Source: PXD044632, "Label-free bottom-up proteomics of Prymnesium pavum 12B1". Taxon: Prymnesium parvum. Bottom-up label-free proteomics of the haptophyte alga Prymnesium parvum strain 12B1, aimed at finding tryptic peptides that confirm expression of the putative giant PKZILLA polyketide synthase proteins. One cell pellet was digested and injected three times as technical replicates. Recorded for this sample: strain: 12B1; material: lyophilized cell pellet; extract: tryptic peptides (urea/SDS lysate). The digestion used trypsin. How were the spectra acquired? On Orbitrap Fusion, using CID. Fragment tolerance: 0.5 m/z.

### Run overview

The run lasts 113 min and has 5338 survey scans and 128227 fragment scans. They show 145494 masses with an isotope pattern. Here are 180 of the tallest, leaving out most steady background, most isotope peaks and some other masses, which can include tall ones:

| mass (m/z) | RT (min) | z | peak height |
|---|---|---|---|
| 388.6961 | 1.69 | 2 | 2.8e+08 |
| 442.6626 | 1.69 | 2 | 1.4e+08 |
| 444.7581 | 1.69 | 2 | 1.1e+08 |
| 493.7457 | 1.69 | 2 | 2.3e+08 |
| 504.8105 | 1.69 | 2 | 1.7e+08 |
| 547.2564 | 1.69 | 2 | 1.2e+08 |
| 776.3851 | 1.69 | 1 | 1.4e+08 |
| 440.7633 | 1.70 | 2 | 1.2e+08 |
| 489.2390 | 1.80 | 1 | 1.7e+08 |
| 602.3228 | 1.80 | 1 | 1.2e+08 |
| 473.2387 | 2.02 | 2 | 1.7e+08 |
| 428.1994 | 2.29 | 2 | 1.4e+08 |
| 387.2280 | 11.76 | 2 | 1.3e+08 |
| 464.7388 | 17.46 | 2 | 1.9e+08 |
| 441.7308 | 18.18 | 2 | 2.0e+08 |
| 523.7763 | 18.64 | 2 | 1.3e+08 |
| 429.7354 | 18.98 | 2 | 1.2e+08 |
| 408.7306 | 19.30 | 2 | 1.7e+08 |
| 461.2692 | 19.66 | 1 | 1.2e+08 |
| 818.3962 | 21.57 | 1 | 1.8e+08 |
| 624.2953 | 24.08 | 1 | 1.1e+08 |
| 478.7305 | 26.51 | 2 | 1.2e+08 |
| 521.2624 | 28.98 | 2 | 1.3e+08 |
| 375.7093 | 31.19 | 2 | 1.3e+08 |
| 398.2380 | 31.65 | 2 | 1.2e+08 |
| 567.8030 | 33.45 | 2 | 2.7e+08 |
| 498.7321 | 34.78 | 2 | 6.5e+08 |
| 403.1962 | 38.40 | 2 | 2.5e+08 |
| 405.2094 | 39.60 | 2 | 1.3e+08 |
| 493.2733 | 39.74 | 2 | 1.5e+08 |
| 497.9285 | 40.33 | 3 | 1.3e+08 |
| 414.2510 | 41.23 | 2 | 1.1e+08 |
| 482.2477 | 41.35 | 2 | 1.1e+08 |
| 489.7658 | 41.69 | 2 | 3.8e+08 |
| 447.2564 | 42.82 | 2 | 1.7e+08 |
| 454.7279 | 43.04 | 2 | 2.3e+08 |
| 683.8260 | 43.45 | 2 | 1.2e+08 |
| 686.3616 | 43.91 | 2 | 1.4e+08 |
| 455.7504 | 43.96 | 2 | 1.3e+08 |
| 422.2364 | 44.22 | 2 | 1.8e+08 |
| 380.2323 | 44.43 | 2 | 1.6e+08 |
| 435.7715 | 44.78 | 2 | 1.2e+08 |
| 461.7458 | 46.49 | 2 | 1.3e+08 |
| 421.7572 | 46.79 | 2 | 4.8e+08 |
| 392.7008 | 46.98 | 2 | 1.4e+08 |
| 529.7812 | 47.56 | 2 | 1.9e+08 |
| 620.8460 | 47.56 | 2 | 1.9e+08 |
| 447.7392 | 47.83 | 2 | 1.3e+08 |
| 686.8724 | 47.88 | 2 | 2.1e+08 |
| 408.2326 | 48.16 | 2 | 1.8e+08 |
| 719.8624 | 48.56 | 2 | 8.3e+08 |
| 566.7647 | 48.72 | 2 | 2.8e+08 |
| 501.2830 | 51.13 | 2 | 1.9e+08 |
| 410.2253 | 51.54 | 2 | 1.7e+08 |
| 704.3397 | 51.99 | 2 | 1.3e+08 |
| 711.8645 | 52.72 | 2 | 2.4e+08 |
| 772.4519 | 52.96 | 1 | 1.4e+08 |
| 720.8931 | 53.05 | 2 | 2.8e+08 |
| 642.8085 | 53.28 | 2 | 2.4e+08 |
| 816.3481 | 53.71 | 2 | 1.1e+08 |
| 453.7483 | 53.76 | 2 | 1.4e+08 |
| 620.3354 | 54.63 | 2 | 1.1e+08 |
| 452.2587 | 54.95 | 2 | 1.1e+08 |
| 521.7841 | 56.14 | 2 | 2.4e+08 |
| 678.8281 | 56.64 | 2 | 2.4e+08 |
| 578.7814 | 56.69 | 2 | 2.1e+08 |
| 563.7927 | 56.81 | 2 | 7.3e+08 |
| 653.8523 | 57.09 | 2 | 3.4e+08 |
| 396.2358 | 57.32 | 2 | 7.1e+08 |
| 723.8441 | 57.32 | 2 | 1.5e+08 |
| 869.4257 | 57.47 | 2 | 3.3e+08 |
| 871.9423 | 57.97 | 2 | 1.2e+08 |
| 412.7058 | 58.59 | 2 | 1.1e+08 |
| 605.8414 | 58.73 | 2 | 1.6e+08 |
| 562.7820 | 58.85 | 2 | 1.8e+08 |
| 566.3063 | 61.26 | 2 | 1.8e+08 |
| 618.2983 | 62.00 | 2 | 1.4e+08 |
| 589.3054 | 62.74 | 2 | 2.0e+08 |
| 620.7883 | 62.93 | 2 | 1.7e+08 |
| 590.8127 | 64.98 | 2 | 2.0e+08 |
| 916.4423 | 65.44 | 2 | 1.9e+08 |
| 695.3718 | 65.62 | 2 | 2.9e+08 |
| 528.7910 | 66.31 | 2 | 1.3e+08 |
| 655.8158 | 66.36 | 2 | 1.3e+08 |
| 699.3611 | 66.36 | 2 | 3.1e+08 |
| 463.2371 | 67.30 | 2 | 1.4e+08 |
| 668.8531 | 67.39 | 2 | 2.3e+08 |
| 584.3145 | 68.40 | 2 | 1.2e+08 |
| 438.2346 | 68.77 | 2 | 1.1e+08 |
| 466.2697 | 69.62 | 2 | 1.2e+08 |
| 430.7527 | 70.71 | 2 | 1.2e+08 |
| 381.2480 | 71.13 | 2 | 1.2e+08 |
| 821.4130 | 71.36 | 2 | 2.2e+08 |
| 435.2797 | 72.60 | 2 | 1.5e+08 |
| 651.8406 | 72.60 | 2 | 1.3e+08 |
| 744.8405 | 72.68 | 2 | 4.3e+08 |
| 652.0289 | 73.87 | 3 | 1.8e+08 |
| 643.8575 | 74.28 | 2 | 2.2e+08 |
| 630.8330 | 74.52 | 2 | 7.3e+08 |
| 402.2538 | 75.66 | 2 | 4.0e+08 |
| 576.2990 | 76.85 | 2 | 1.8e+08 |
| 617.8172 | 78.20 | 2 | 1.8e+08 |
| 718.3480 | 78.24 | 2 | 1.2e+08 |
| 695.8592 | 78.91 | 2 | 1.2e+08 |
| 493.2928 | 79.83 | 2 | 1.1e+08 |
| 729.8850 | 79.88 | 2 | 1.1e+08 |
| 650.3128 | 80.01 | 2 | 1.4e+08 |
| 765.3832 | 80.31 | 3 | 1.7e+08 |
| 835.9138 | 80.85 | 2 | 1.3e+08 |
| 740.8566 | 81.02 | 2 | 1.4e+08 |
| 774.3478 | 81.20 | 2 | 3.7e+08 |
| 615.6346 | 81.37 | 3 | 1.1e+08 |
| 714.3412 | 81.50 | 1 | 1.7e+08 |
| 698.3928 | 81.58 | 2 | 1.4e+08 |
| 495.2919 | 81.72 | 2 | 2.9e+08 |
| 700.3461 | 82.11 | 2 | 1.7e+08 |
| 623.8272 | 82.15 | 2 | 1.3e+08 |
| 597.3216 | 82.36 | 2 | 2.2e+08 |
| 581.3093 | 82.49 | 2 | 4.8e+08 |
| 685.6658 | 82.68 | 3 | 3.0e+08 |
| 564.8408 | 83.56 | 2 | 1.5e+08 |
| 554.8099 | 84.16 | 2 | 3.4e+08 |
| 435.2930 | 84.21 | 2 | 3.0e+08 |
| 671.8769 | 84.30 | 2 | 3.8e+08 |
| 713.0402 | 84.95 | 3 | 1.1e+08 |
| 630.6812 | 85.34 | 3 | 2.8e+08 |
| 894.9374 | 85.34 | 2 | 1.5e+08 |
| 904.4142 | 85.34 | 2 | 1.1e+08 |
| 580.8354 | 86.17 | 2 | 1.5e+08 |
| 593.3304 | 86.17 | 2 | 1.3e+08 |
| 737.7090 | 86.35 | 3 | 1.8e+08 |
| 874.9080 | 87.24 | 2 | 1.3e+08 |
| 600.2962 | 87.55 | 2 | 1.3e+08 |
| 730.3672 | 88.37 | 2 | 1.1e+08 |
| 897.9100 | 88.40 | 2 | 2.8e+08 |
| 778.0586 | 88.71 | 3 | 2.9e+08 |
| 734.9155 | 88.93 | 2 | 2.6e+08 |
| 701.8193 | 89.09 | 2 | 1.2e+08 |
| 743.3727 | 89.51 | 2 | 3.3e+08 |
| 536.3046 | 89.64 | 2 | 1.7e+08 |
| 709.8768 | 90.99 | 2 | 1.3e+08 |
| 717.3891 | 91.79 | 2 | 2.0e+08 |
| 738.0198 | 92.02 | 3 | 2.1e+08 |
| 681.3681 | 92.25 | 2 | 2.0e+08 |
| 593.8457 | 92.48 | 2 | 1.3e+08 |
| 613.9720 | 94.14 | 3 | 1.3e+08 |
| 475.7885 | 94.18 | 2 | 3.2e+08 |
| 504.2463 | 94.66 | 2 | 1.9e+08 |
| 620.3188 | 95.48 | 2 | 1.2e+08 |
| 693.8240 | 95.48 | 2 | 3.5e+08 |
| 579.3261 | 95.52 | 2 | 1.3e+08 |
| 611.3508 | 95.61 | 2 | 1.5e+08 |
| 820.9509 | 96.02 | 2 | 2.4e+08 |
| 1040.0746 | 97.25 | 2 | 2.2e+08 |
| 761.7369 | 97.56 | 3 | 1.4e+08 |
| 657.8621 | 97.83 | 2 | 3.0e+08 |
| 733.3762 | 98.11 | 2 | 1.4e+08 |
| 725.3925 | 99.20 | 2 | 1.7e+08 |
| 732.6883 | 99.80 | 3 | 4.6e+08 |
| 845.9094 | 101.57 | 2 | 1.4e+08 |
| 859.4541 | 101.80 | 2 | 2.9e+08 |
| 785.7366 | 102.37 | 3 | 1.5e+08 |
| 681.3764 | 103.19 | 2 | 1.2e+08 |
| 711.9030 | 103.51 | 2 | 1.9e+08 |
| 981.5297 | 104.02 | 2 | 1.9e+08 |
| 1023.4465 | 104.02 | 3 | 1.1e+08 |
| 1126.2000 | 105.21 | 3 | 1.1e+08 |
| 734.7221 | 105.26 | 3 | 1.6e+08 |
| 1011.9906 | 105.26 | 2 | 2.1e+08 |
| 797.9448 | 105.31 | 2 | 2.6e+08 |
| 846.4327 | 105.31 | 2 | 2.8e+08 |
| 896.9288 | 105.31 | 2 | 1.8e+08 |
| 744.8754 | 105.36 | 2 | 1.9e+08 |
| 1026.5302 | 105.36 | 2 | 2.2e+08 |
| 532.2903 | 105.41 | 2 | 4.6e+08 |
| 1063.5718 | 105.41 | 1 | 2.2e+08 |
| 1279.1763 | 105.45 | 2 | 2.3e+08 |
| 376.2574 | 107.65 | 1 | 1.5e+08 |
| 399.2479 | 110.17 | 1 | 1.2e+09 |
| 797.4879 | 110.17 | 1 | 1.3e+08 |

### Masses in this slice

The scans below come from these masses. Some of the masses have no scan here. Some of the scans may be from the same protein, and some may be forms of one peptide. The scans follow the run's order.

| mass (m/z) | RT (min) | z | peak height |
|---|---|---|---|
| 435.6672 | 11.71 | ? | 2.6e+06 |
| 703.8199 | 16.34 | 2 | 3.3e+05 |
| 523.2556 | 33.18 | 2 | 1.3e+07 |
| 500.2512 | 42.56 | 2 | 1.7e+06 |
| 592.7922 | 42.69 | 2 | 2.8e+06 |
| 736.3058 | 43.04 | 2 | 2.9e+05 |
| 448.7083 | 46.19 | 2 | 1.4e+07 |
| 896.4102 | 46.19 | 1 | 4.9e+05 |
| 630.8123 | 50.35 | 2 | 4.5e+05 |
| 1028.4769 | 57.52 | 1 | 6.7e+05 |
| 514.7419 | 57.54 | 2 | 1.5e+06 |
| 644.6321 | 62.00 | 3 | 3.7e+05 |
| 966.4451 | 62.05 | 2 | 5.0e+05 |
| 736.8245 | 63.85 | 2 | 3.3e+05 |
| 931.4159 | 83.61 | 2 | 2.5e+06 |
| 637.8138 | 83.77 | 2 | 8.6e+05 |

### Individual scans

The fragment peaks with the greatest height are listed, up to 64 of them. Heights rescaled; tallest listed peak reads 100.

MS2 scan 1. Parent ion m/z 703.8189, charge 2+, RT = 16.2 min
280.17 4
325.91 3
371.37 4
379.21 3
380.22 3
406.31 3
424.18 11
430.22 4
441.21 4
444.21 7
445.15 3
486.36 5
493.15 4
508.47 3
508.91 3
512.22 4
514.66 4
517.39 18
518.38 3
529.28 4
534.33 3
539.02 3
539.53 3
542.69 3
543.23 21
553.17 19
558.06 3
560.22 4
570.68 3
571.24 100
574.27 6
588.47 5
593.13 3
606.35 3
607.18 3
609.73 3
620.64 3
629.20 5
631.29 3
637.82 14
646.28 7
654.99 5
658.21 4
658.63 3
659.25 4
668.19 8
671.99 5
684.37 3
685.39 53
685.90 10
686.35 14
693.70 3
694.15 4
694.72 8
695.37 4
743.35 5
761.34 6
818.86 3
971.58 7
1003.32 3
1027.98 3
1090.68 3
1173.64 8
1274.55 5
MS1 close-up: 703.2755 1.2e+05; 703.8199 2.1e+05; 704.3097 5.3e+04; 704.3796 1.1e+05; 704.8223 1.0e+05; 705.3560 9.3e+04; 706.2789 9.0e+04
Fragment annotation:
761.34 → y7
971.58 → b10
1173.64 → b12 +SD
1274.55 → b13 +T
637.82 → b13 2+
Best match: SSAASNKPLDSDTN
P(correct): 0.99
Source protein: WD40 repeat-like protein (AB1Y20_003136, A0AB34JDZ5)

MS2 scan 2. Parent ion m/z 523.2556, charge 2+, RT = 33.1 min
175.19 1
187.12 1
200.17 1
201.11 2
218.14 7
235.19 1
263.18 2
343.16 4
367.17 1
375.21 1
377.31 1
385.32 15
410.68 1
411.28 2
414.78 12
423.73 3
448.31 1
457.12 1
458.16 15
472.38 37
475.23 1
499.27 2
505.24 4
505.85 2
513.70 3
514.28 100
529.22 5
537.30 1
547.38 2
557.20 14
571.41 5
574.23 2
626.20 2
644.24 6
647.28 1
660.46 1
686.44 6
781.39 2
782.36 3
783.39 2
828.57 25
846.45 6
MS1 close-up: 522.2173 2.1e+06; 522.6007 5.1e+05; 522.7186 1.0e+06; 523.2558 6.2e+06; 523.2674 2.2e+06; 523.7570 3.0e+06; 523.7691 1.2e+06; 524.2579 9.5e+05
Fragment annotation:
175.19 → y1 +R
385.32 → y3 +PI
472.38 → y4 +S
571.41 → y5 +V
686.44 → y6 +D
846.45 → y7 +C(+57.02)
423.73 → y7 2+
475.23 → b4
828.57 → y7-H2O
414.78 → y7-H2O 2+
343.16 → b3-NH3
458.16 → b4-NH3
557.20 → b5-NH3
644.24 → b6-NH3
514.28 → precursor-H2O 2+
Best match: QAC(+57.02)DVSPIR
P(correct): 0.99
Source protein: Small ribosomal subunit protein uS7 domain-containing protein (AB1Y20_010443, A0AB34IPS4)

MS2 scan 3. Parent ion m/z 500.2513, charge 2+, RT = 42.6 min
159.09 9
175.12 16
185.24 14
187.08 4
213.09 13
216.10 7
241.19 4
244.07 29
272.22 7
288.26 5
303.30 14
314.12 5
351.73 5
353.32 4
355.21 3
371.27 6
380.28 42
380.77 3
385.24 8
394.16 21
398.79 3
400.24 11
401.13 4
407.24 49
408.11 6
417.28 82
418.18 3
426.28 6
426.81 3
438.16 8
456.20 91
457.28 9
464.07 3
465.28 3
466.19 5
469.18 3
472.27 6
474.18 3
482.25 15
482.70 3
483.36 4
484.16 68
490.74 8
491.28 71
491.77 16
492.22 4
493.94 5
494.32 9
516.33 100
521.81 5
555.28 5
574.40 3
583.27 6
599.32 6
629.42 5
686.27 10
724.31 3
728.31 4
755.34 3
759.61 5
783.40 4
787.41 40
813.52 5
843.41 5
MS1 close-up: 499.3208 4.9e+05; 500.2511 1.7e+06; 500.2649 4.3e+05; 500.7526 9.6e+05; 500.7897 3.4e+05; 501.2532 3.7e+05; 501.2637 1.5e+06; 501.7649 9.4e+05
Fragment annotation:
175.12 → y1 +R
303.30 → y2 +K
417.28 → y3 +N
516.33 → y4 +V
351.73 → y5 2+ +W
380.28 → y6 2+ +G
241.19 → b2 +(-17.03)-QE
484.16 → b4 +GW
583.27 → b5 +V
400.24 → y3-NH3
466.19 → b4-H2O
213.09 → a2
555.28 → a5
491.28 → precursor-H2O 2+
159.09 → imm(W)
401.13 → y3-NH3 isotope
418.18 → y3 isotope
Best match: (-17.03)-QEGWVNKR
P(correct): 0.99
Source protein: peptidylprolyl isomerase (AB1Y20_022100, A0AB34JHT7)

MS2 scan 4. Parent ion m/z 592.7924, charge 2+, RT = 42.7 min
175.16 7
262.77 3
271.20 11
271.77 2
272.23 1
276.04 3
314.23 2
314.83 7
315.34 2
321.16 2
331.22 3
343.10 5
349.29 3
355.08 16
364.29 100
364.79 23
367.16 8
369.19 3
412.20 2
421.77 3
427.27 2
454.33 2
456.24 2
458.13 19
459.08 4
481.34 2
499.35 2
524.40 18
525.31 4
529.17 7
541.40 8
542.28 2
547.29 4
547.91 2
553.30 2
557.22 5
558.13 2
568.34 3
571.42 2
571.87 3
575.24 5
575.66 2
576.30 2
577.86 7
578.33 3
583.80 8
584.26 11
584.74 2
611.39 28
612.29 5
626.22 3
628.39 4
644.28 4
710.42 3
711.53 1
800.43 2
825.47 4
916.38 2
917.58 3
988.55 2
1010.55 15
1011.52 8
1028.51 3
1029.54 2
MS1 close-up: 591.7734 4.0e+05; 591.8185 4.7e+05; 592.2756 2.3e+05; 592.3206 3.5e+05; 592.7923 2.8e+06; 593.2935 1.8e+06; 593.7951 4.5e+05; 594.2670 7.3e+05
Fragment annotation:
175.16 → y1 +R
331.22 → y2 +R
541.40 → y4 +PI
628.39 → y5 +S
314.83 → y5 2+
364.29 → y6 2+ +V
421.77 → y7 2+ +D
343.10 → b3 +(-17.03)-QAC(+57.02)
458.13 → b4 +D
557.22 → b5 +V
644.28 → b6 +S
1010.55 → b9 +PIR
524.40 → y4-NH3
611.39 → y5-NH3
710.42 → y6-NH3
825.47 → y7-NH3
626.22 → b6-H2O
583.80 → precursor-H2O 2+
459.08 → b4 isotope
525.31 → y4-NH3 isotope
542.28 → y4 isotope
558.13 → b5 isotope
612.29 → y5-NH3 isotope
711.53 → y6-NH3 isotope
1011.52 → b9 isotope
Best match: (-17.03)-QAC(+57.02)DVSPIRR
P(correct): 0.99
Source protein: Small ribosomal subunit protein uS7 domain-containing protein (AB1Y20_010443, A0AB34IPS4)

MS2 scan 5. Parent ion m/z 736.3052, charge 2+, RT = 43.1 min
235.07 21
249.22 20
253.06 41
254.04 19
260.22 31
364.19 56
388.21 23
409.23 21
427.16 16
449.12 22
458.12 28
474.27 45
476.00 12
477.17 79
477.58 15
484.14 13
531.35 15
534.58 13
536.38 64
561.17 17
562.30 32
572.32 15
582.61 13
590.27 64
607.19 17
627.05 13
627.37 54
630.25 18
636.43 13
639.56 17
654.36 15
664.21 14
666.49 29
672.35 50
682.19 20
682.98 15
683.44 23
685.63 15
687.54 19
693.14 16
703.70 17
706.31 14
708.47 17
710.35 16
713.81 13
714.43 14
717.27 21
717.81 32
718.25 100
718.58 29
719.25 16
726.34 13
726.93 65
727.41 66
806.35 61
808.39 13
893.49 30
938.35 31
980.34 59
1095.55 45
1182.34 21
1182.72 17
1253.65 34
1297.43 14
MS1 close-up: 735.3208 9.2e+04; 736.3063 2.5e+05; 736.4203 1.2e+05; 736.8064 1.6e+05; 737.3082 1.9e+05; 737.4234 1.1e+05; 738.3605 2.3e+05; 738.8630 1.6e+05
Fragment annotation:
474.27 → y4
531.35 → y5 +G
806.35 → y7 +C(+57.02)D
893.49 → y8 +S
980.34 → y9 +S
1095.55 → y10 +D
1182.34 → y11 +S
1253.65 → y12 +A
627.37 → y12 2+
666.49 → b7
1297.43 → b13
808.39 → b8-H2O
727.41 → precursor-H2O 2+
Best match: FAASDSSC(+57.02)DGGLER
P(correct): 0.99
Source protein: Glycoside hydrolase family 31 N-terminal domain-containing protein (AB1Y20_015772, A0AB34JZG0)

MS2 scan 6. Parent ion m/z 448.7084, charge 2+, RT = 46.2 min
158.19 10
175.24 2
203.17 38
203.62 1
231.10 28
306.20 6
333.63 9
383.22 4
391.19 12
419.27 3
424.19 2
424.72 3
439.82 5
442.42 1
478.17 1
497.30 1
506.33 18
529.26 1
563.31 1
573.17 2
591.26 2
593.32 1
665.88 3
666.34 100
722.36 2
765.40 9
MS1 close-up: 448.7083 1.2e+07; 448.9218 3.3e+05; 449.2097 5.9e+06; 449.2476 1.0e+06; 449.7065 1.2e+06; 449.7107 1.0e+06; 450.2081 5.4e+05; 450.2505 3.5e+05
Fragment annotation:
175.24 → y1 +R
306.20 → y2 +M
419.27 → y3 +L
506.33 → y4 +S
666.34 → y5 +C(+57.02)
333.63 → y5 2+
765.40 → y6 +V
383.22 → y6 2+
231.10 → b2 +MV
391.19 → b3 +C(+57.02)
478.17 → b4 +S
591.26 → b5 +L
722.36 → b6 +M
158.19 → y1-NH3
573.17 → b5-H2O
203.17 → a2
439.82 → precursor-H2O 2+
Best match: MVC(+57.02)SLMR
P(correct): 0.99
Source protein: Small ribosomal subunit protein uS7 domain-containing protein (AB1Y20_010443, A0AB34IPS4)

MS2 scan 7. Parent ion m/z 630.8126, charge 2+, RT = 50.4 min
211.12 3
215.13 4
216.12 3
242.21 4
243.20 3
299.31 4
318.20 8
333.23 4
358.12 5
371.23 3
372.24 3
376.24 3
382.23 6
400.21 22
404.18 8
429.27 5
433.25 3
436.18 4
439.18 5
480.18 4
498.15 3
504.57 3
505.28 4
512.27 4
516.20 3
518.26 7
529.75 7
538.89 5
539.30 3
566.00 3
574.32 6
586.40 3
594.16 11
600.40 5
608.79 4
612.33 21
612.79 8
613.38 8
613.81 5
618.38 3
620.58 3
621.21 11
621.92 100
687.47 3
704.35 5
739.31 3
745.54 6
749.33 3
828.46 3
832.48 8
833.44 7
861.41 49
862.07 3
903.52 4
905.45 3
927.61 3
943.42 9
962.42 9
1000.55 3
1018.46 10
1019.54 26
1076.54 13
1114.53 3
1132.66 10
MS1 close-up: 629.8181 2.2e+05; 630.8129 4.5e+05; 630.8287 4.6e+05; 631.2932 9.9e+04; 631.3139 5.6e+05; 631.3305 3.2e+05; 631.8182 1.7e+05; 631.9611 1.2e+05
Fragment annotation:
376.24 → y4
518.26 → y6 +AA
861.41 → y9 +PMD
962.42 → y10 +T
1076.54 → y11 +N
299.31 → b3 +ALN
400.21 → b4 +T
1114.53 → b12
358.12 → y4-H2O
429.27 → y5-H2O
382.23 → b4-H2O
480.18 → b5-NH3
372.24 → a4
621.92 → precursor-H2O 2+
Best match: ALNTPMDAASAAK
P(correct): 0.99
Source protein: glucan 1,4-alpha-glucosidase (AB1Y20_008508, A0AB34IUR5)

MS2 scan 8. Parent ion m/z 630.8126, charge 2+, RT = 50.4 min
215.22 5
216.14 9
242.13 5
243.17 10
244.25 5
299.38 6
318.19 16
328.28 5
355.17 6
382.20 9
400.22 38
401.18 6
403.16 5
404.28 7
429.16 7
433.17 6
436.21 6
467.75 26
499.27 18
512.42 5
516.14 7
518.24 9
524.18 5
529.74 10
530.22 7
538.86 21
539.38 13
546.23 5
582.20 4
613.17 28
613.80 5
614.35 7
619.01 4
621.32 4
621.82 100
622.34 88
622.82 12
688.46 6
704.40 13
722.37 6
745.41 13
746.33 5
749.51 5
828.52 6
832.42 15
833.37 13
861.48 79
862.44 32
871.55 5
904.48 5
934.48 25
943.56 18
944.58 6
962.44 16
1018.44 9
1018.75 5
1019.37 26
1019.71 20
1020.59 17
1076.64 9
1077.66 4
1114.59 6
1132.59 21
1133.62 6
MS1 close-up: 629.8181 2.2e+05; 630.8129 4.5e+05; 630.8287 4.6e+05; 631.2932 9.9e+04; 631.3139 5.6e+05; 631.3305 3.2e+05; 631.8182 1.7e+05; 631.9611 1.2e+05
Same precursor as scan 7 and at about the same time. Recurring here: that scan's b4, b12, y6, y9, y10 and y11.
Fragment annotation:
518.24 → y6
861.48 → y9 +PMD
962.44 → y10 +T
1076.64 → y11 +N
538.86 → y11 2+
400.22 → b4
1114.59 → b12
429.16 → y5-H2O
382.20 → b4-H2O
621.82 → precursor-H2O 2+
401.18 → b4 isotope
862.44 → y9 isotope
1077.66 → y11 isotope
Best match: ALNTPMDAASAAK
P(correct): 0.99
Source protein: glucan 1,4-alpha-glucosidase (AB1Y20_008508, A0AB34IUR5)

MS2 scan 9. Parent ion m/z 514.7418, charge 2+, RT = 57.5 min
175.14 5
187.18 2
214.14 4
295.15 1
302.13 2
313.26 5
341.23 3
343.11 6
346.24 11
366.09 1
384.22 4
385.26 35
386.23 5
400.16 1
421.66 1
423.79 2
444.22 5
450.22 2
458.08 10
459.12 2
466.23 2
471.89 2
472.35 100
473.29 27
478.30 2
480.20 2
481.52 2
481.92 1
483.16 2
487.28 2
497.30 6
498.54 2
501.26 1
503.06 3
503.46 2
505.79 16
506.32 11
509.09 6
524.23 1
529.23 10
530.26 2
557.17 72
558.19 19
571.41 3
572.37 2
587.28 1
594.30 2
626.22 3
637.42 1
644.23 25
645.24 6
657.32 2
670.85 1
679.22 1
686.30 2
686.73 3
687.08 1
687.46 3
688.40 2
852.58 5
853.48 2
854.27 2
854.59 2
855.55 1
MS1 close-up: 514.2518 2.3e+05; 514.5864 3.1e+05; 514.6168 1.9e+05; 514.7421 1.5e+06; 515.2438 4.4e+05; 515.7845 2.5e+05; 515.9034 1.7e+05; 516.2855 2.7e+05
Relative to scan 2, this peptide measures about 17.03 Da lighter. The peaks in common include that scan's y1, y3, y4, y5, y6 and y7 2+. Moved by the same mass: scan 2's b4 to 458.08.
Fragment annotation:
175.14 → y1 +R
385.26 → y3 +PI
472.35 → y4 +S
571.41 → y5 +V
686.30 → y6 +D
423.79 → y7 2+ +C(+57.02)
343.11 → b3 +(-17.03)-QAC(+57.02)
458.08 → b4 +D
557.17 → b5 +V
644.23 → b6 +S
626.22 → b6-H2O
529.23 → a5
505.79 → precursor-H2O 2+
386.23 → y3 isotope
459.12 → b4 isotope
473.29 → y4 isotope
558.19 → b5 isotope
645.24 → b6 isotope
Best match: (-17.03)-QAC(+57.02)DVSPIR
P(correct): 0.99
Source protein: Small ribosomal subunit protein uS7 domain-containing protein (AB1Y20_010443, A0AB34IPS4)

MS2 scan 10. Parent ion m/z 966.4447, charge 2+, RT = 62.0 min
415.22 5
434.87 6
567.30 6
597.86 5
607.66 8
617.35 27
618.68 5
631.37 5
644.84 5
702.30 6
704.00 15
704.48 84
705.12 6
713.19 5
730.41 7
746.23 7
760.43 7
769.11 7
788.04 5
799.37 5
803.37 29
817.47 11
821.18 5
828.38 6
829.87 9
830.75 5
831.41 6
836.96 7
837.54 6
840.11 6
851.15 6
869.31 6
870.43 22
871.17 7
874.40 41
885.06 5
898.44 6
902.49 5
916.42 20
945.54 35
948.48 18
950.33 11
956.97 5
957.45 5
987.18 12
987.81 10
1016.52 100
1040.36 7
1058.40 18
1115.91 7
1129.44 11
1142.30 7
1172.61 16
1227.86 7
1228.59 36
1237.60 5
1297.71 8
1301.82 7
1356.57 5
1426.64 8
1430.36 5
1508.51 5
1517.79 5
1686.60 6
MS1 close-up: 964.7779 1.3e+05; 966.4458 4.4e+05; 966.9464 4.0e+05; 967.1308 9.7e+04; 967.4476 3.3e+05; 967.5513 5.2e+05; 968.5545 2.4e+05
Fragment annotation:
617.35 → y5
704.48 → y6 +S
803.37 → y7 +V
874.40 → y8 +A
945.54 → y9 +A
1016.52 → y10 +A
1172.61 → y12 +GV
1301.82 → y13 +E
1517.79 → y15 +SE
415.22 → b4
631.37 → b6 +SE
760.43 → b7 +E
817.47 → b8 +G
916.42 → b9 +V
987.18 → b10 +A
1058.40 → b11 +A
1129.44 → b12 +A
1228.59 → b13 +V
1686.60 → b17
799.37 → b8-H2O
898.44 → b9-H2O
1040.36 → b11-H2O
1297.71 → b14-H2O
1426.64 → b15-H2O
957.45 → precursor-H2O 2+
Best match: VADESEEGVAAAVSEQNAR
P(correct): 0.99
Source protein: Uncharacterized protein (AB1Y20_008893, A0AB34K2G9)

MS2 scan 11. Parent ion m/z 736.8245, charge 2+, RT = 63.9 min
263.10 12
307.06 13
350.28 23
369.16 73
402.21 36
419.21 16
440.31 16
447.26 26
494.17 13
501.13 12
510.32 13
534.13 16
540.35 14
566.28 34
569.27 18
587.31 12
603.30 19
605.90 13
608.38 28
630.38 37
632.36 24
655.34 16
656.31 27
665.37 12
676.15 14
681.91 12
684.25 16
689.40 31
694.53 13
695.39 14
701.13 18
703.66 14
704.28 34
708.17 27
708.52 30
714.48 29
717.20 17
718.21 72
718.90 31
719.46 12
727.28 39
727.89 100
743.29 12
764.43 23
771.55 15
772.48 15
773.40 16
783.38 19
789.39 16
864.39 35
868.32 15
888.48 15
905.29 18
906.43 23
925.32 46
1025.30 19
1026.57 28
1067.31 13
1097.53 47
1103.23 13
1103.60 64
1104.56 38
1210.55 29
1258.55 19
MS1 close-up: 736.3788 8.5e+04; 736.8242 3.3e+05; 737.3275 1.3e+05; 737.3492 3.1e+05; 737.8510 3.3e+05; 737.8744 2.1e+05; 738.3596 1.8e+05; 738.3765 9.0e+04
Fragment annotation:
868.32 → y7
925.32 → y8 +G
1026.57 → y9 +T
1097.53 → y10 +A
1210.55 → y11 +I
605.90 → y11 2+
263.10 → b2 +MM
447.26 → b4 +IA
764.43 → y6-NH3
587.31 → b6-H2O
789.39 → b8-H2O
419.21 → a4 or y3-H2O
727.89 → precursor-H2O 2+
Best match: MMIATGSDDNYVR
P(correct): 0.90
Source protein: WD40 repeat-like protein (AB1Y20_003136, A0AB34JDZ5)

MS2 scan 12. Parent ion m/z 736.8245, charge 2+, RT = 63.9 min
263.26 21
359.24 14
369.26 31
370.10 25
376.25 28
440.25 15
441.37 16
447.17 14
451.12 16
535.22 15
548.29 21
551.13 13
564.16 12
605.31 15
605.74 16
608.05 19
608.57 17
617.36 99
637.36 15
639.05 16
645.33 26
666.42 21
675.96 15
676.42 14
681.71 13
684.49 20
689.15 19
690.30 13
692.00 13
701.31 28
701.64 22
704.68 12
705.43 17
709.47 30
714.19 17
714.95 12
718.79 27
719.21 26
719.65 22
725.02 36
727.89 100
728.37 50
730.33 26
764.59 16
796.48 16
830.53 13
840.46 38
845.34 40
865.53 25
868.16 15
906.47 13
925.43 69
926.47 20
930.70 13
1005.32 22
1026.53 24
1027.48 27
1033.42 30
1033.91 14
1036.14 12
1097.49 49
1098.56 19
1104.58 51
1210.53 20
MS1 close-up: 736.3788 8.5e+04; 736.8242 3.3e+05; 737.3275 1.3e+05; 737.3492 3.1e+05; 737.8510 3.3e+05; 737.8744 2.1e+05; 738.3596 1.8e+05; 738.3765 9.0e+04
The same precursor as scan 11 and at about the same time. The peaks in common include that scan's b2, b4, y8, y9, y10 and y11.
Fragment annotation:
666.42 → y5
925.43 → y8 +GSD
1026.53 → y9 +T
1097.49 → y10 +A
1210.53 → y11 +I
263.26 → b2 +MM
376.25 → b3 +I
447.17 → b4 +A
548.29 → b5 +T
605.31 → b6 +G
727.89 → precursor-H2O 2+
926.47 → y8 isotope
1098.56 → y10 isotope
Best match: MMIATGSDDNYVR
P(correct): 0.99
Source protein: WD40 repeat-like protein (AB1Y20_003136, A0AB34JDZ5)

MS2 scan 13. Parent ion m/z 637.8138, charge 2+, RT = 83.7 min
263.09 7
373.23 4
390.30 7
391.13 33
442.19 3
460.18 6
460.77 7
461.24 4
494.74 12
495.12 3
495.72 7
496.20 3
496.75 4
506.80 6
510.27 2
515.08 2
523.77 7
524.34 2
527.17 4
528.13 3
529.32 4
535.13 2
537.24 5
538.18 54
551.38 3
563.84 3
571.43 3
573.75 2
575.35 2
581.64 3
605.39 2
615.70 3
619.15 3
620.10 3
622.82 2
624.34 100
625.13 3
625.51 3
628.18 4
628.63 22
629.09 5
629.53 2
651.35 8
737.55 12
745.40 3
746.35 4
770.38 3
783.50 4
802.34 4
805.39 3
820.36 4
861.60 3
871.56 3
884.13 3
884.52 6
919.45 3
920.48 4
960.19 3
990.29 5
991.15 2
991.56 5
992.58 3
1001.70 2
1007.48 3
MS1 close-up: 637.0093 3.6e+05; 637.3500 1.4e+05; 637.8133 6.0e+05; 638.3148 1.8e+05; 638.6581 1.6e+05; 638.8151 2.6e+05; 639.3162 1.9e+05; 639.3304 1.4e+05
Fragment annotation:
390.30 → y4
624.34 → y6 +PH
737.55 → y7 +I
884.52 → y8 +F
263.09 → b2 +(+27.99)-YA
391.13 → b3 +Q
538.18 → b4 +F
651.35 → b5 +I
628.63 → precursor-H2O 2+
Best match: (+27.99)-YAQFIPHSAGR
P(correct): 0.90
Source protein: Small ribosomal subunit protein uS7 domain-containing protein (AB1Y20_010443, A0AB34IPS4)

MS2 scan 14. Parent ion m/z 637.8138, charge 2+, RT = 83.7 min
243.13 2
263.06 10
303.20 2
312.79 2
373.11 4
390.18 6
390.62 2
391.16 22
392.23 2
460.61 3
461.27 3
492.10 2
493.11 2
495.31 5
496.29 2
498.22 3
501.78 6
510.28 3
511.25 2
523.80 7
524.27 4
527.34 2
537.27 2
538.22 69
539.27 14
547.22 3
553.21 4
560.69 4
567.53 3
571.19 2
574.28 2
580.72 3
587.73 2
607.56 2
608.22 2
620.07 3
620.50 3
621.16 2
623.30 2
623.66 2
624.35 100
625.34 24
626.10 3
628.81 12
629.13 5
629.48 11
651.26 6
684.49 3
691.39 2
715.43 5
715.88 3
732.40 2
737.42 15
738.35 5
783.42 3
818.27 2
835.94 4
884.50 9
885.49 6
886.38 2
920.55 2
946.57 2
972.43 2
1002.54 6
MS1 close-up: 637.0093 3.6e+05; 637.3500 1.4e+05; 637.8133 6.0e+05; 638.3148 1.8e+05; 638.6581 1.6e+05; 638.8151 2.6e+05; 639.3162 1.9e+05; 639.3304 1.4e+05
The same precursor as scan 13 and at about the same time. Shared peaks include that scan's b2, b3, b4, b5, y4, y6, y7 and y8.
Fragment annotation:
303.20 → y3 +AGR
390.18 → y4 +S
527.34 → y5 +H
624.35 → y6 +P
737.42 → y7 +I
884.50 → y8 +F
263.06 → b2 +(+27.99)-YA
391.16 → b3 +Q
538.22 → b4 +F
651.26 → b5 +I
972.43 → b8 +PHS
623.30 → a5
628.81 → precursor-H2O 2+
392.23 → b3 isotope
539.27 → b4 isotope
625.34 → y6 isotope
738.35 → y7 isotope
Best match: (+27.99)-YAQFIPHSAGR
P(correct): 0.90
Source protein: Small ribosomal subunit protein uS7 domain-containing protein (AB1Y20_010443, A0AB34IPS4)

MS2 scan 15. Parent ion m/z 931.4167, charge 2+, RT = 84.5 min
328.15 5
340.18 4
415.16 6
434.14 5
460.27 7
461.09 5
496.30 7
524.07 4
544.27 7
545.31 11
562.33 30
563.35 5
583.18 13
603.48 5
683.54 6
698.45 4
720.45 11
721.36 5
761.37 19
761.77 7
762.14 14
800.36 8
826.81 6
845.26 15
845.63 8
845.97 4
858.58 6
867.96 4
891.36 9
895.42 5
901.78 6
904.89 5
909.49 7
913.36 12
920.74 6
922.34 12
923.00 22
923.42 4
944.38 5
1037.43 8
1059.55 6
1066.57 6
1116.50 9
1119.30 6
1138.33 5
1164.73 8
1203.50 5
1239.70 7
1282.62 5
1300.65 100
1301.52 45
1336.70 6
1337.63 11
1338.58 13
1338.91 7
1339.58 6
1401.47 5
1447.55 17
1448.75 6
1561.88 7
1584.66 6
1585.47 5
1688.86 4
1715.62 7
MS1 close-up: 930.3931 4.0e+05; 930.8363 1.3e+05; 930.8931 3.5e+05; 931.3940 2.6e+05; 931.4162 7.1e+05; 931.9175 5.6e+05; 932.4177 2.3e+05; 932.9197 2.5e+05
Fragment annotation:
496.30 → y4
583.18 → y5 +S
698.45 → y6 +D
845.26 → y7 +F
944.38 → y8 +V
1059.55 → y9 +D
1116.50 → y10 +G
1203.50 → y11 +S
1300.65 → y12 +P
1447.55 → y13 +F
1561.88 → y14 +N
415.16 → b4
562.33 → b5 +F
1164.73 → b11
1282.62 → y12-H2O
544.27 → b5-H2O
545.31 → b5-NH3
1338.58 → a13
922.34 → precursor-H2O 2+
563.35 → b5 isotope
1301.52 → y12 isotope
1448.75 → y13 isotope
Best match: TAQNFPSGDVFDSSYAR
P(correct): 0.99
Source protein: peptidylprolyl isomerase (AB1Y20_022100, A0AB34JHT7)

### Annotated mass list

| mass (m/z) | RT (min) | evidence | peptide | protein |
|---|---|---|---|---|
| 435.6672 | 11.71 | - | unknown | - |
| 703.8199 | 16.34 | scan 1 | SSAASNKPLDSDTN | WD40 repeat-like protein (A0AB34JDZ5) |
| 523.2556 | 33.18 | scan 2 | QAC(+57.02)DVSPIR | Small ribosomal subunit protein uS7 domain-containing protein (A0AB34IPS4) |
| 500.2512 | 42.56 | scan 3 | (-17.03)-QEGWVNKR | peptidylprolyl isomerase (A0AB34JHT7) |
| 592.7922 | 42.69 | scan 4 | (-17.03)-QAC(+57.02)DVSPIRR | Small ribosomal subunit protein uS7 domain-containing protein (A0AB34IPS4) |
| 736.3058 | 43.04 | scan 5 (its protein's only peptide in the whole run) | FAASDSSC(+57.02)DGGLER | Glycoside hydrolase family 31 N-terminal domain-containing protein (A0AB34JZG0) (rests on one peptide) |
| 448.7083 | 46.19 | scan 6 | MVC(+57.02)SLMR | Small ribosomal subunit protein uS7 domain-containing protein (A0AB34IPS4) |
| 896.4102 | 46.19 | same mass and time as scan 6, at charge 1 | MVC(+57.02)SLMR | Small ribosomal subunit protein uS7 domain-containing protein (A0AB34IPS4) |
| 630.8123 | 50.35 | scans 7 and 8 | ALNTPMDAASAAK | glucan 1,4-alpha-glucosidase (A0AB34IUR5) |
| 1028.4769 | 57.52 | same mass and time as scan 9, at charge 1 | (-17.03)-QAC(+57.02)DVSPIR | Small ribosomal subunit protein uS7 domain-containing protein (A0AB34IPS4) |
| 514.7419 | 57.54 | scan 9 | (-17.03)-QAC(+57.02)DVSPIR | Small ribosomal subunit protein uS7 domain-containing protein (A0AB34IPS4) |
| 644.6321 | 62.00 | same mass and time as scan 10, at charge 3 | VADESEEGVAAAVSEQNAR | Uncharacterized protein (A0AB34K2G9) |
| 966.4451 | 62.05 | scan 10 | VADESEEGVAAAVSEQNAR | Uncharacterized protein (A0AB34K2G9) |
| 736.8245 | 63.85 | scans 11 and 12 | MMIATGSDDNYVR | WD40 repeat-like protein (A0AB34JDZ5) |
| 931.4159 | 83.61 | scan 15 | TAQNFPSGDVFDSSYAR | peptidylprolyl isomerase (A0AB34JHT7) |
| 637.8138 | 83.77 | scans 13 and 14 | (+27.99)-YAQFIPHSAGR | Small ribosomal subunit protein uS7 domain-containing protein (A0AB34IPS4) |

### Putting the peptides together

- Scans 1, 11 and 12: 2 peptides of WD40 repeat-like protein (AB1Y20_003136, A0AB34JDZ5). These scans cover residues 108-120 and 530-543 of its 543 residues.
- Scans 2, 4, 6, 9, 13 and 14: 4 peptides of Small ribosomal subunit protein uS7 domain-containing protein (AB1Y20_010443, A0AB34IPS4). These scans cover residues 36-46, 63-69 and 128-137 of its 195 residues.
- Scans 3 and 15: 2 peptides of peptidylprolyl isomerase (AB1Y20_022100, A0AB34JHT7). These scans cover residues 73-89 and 207-214 of its 225 residues.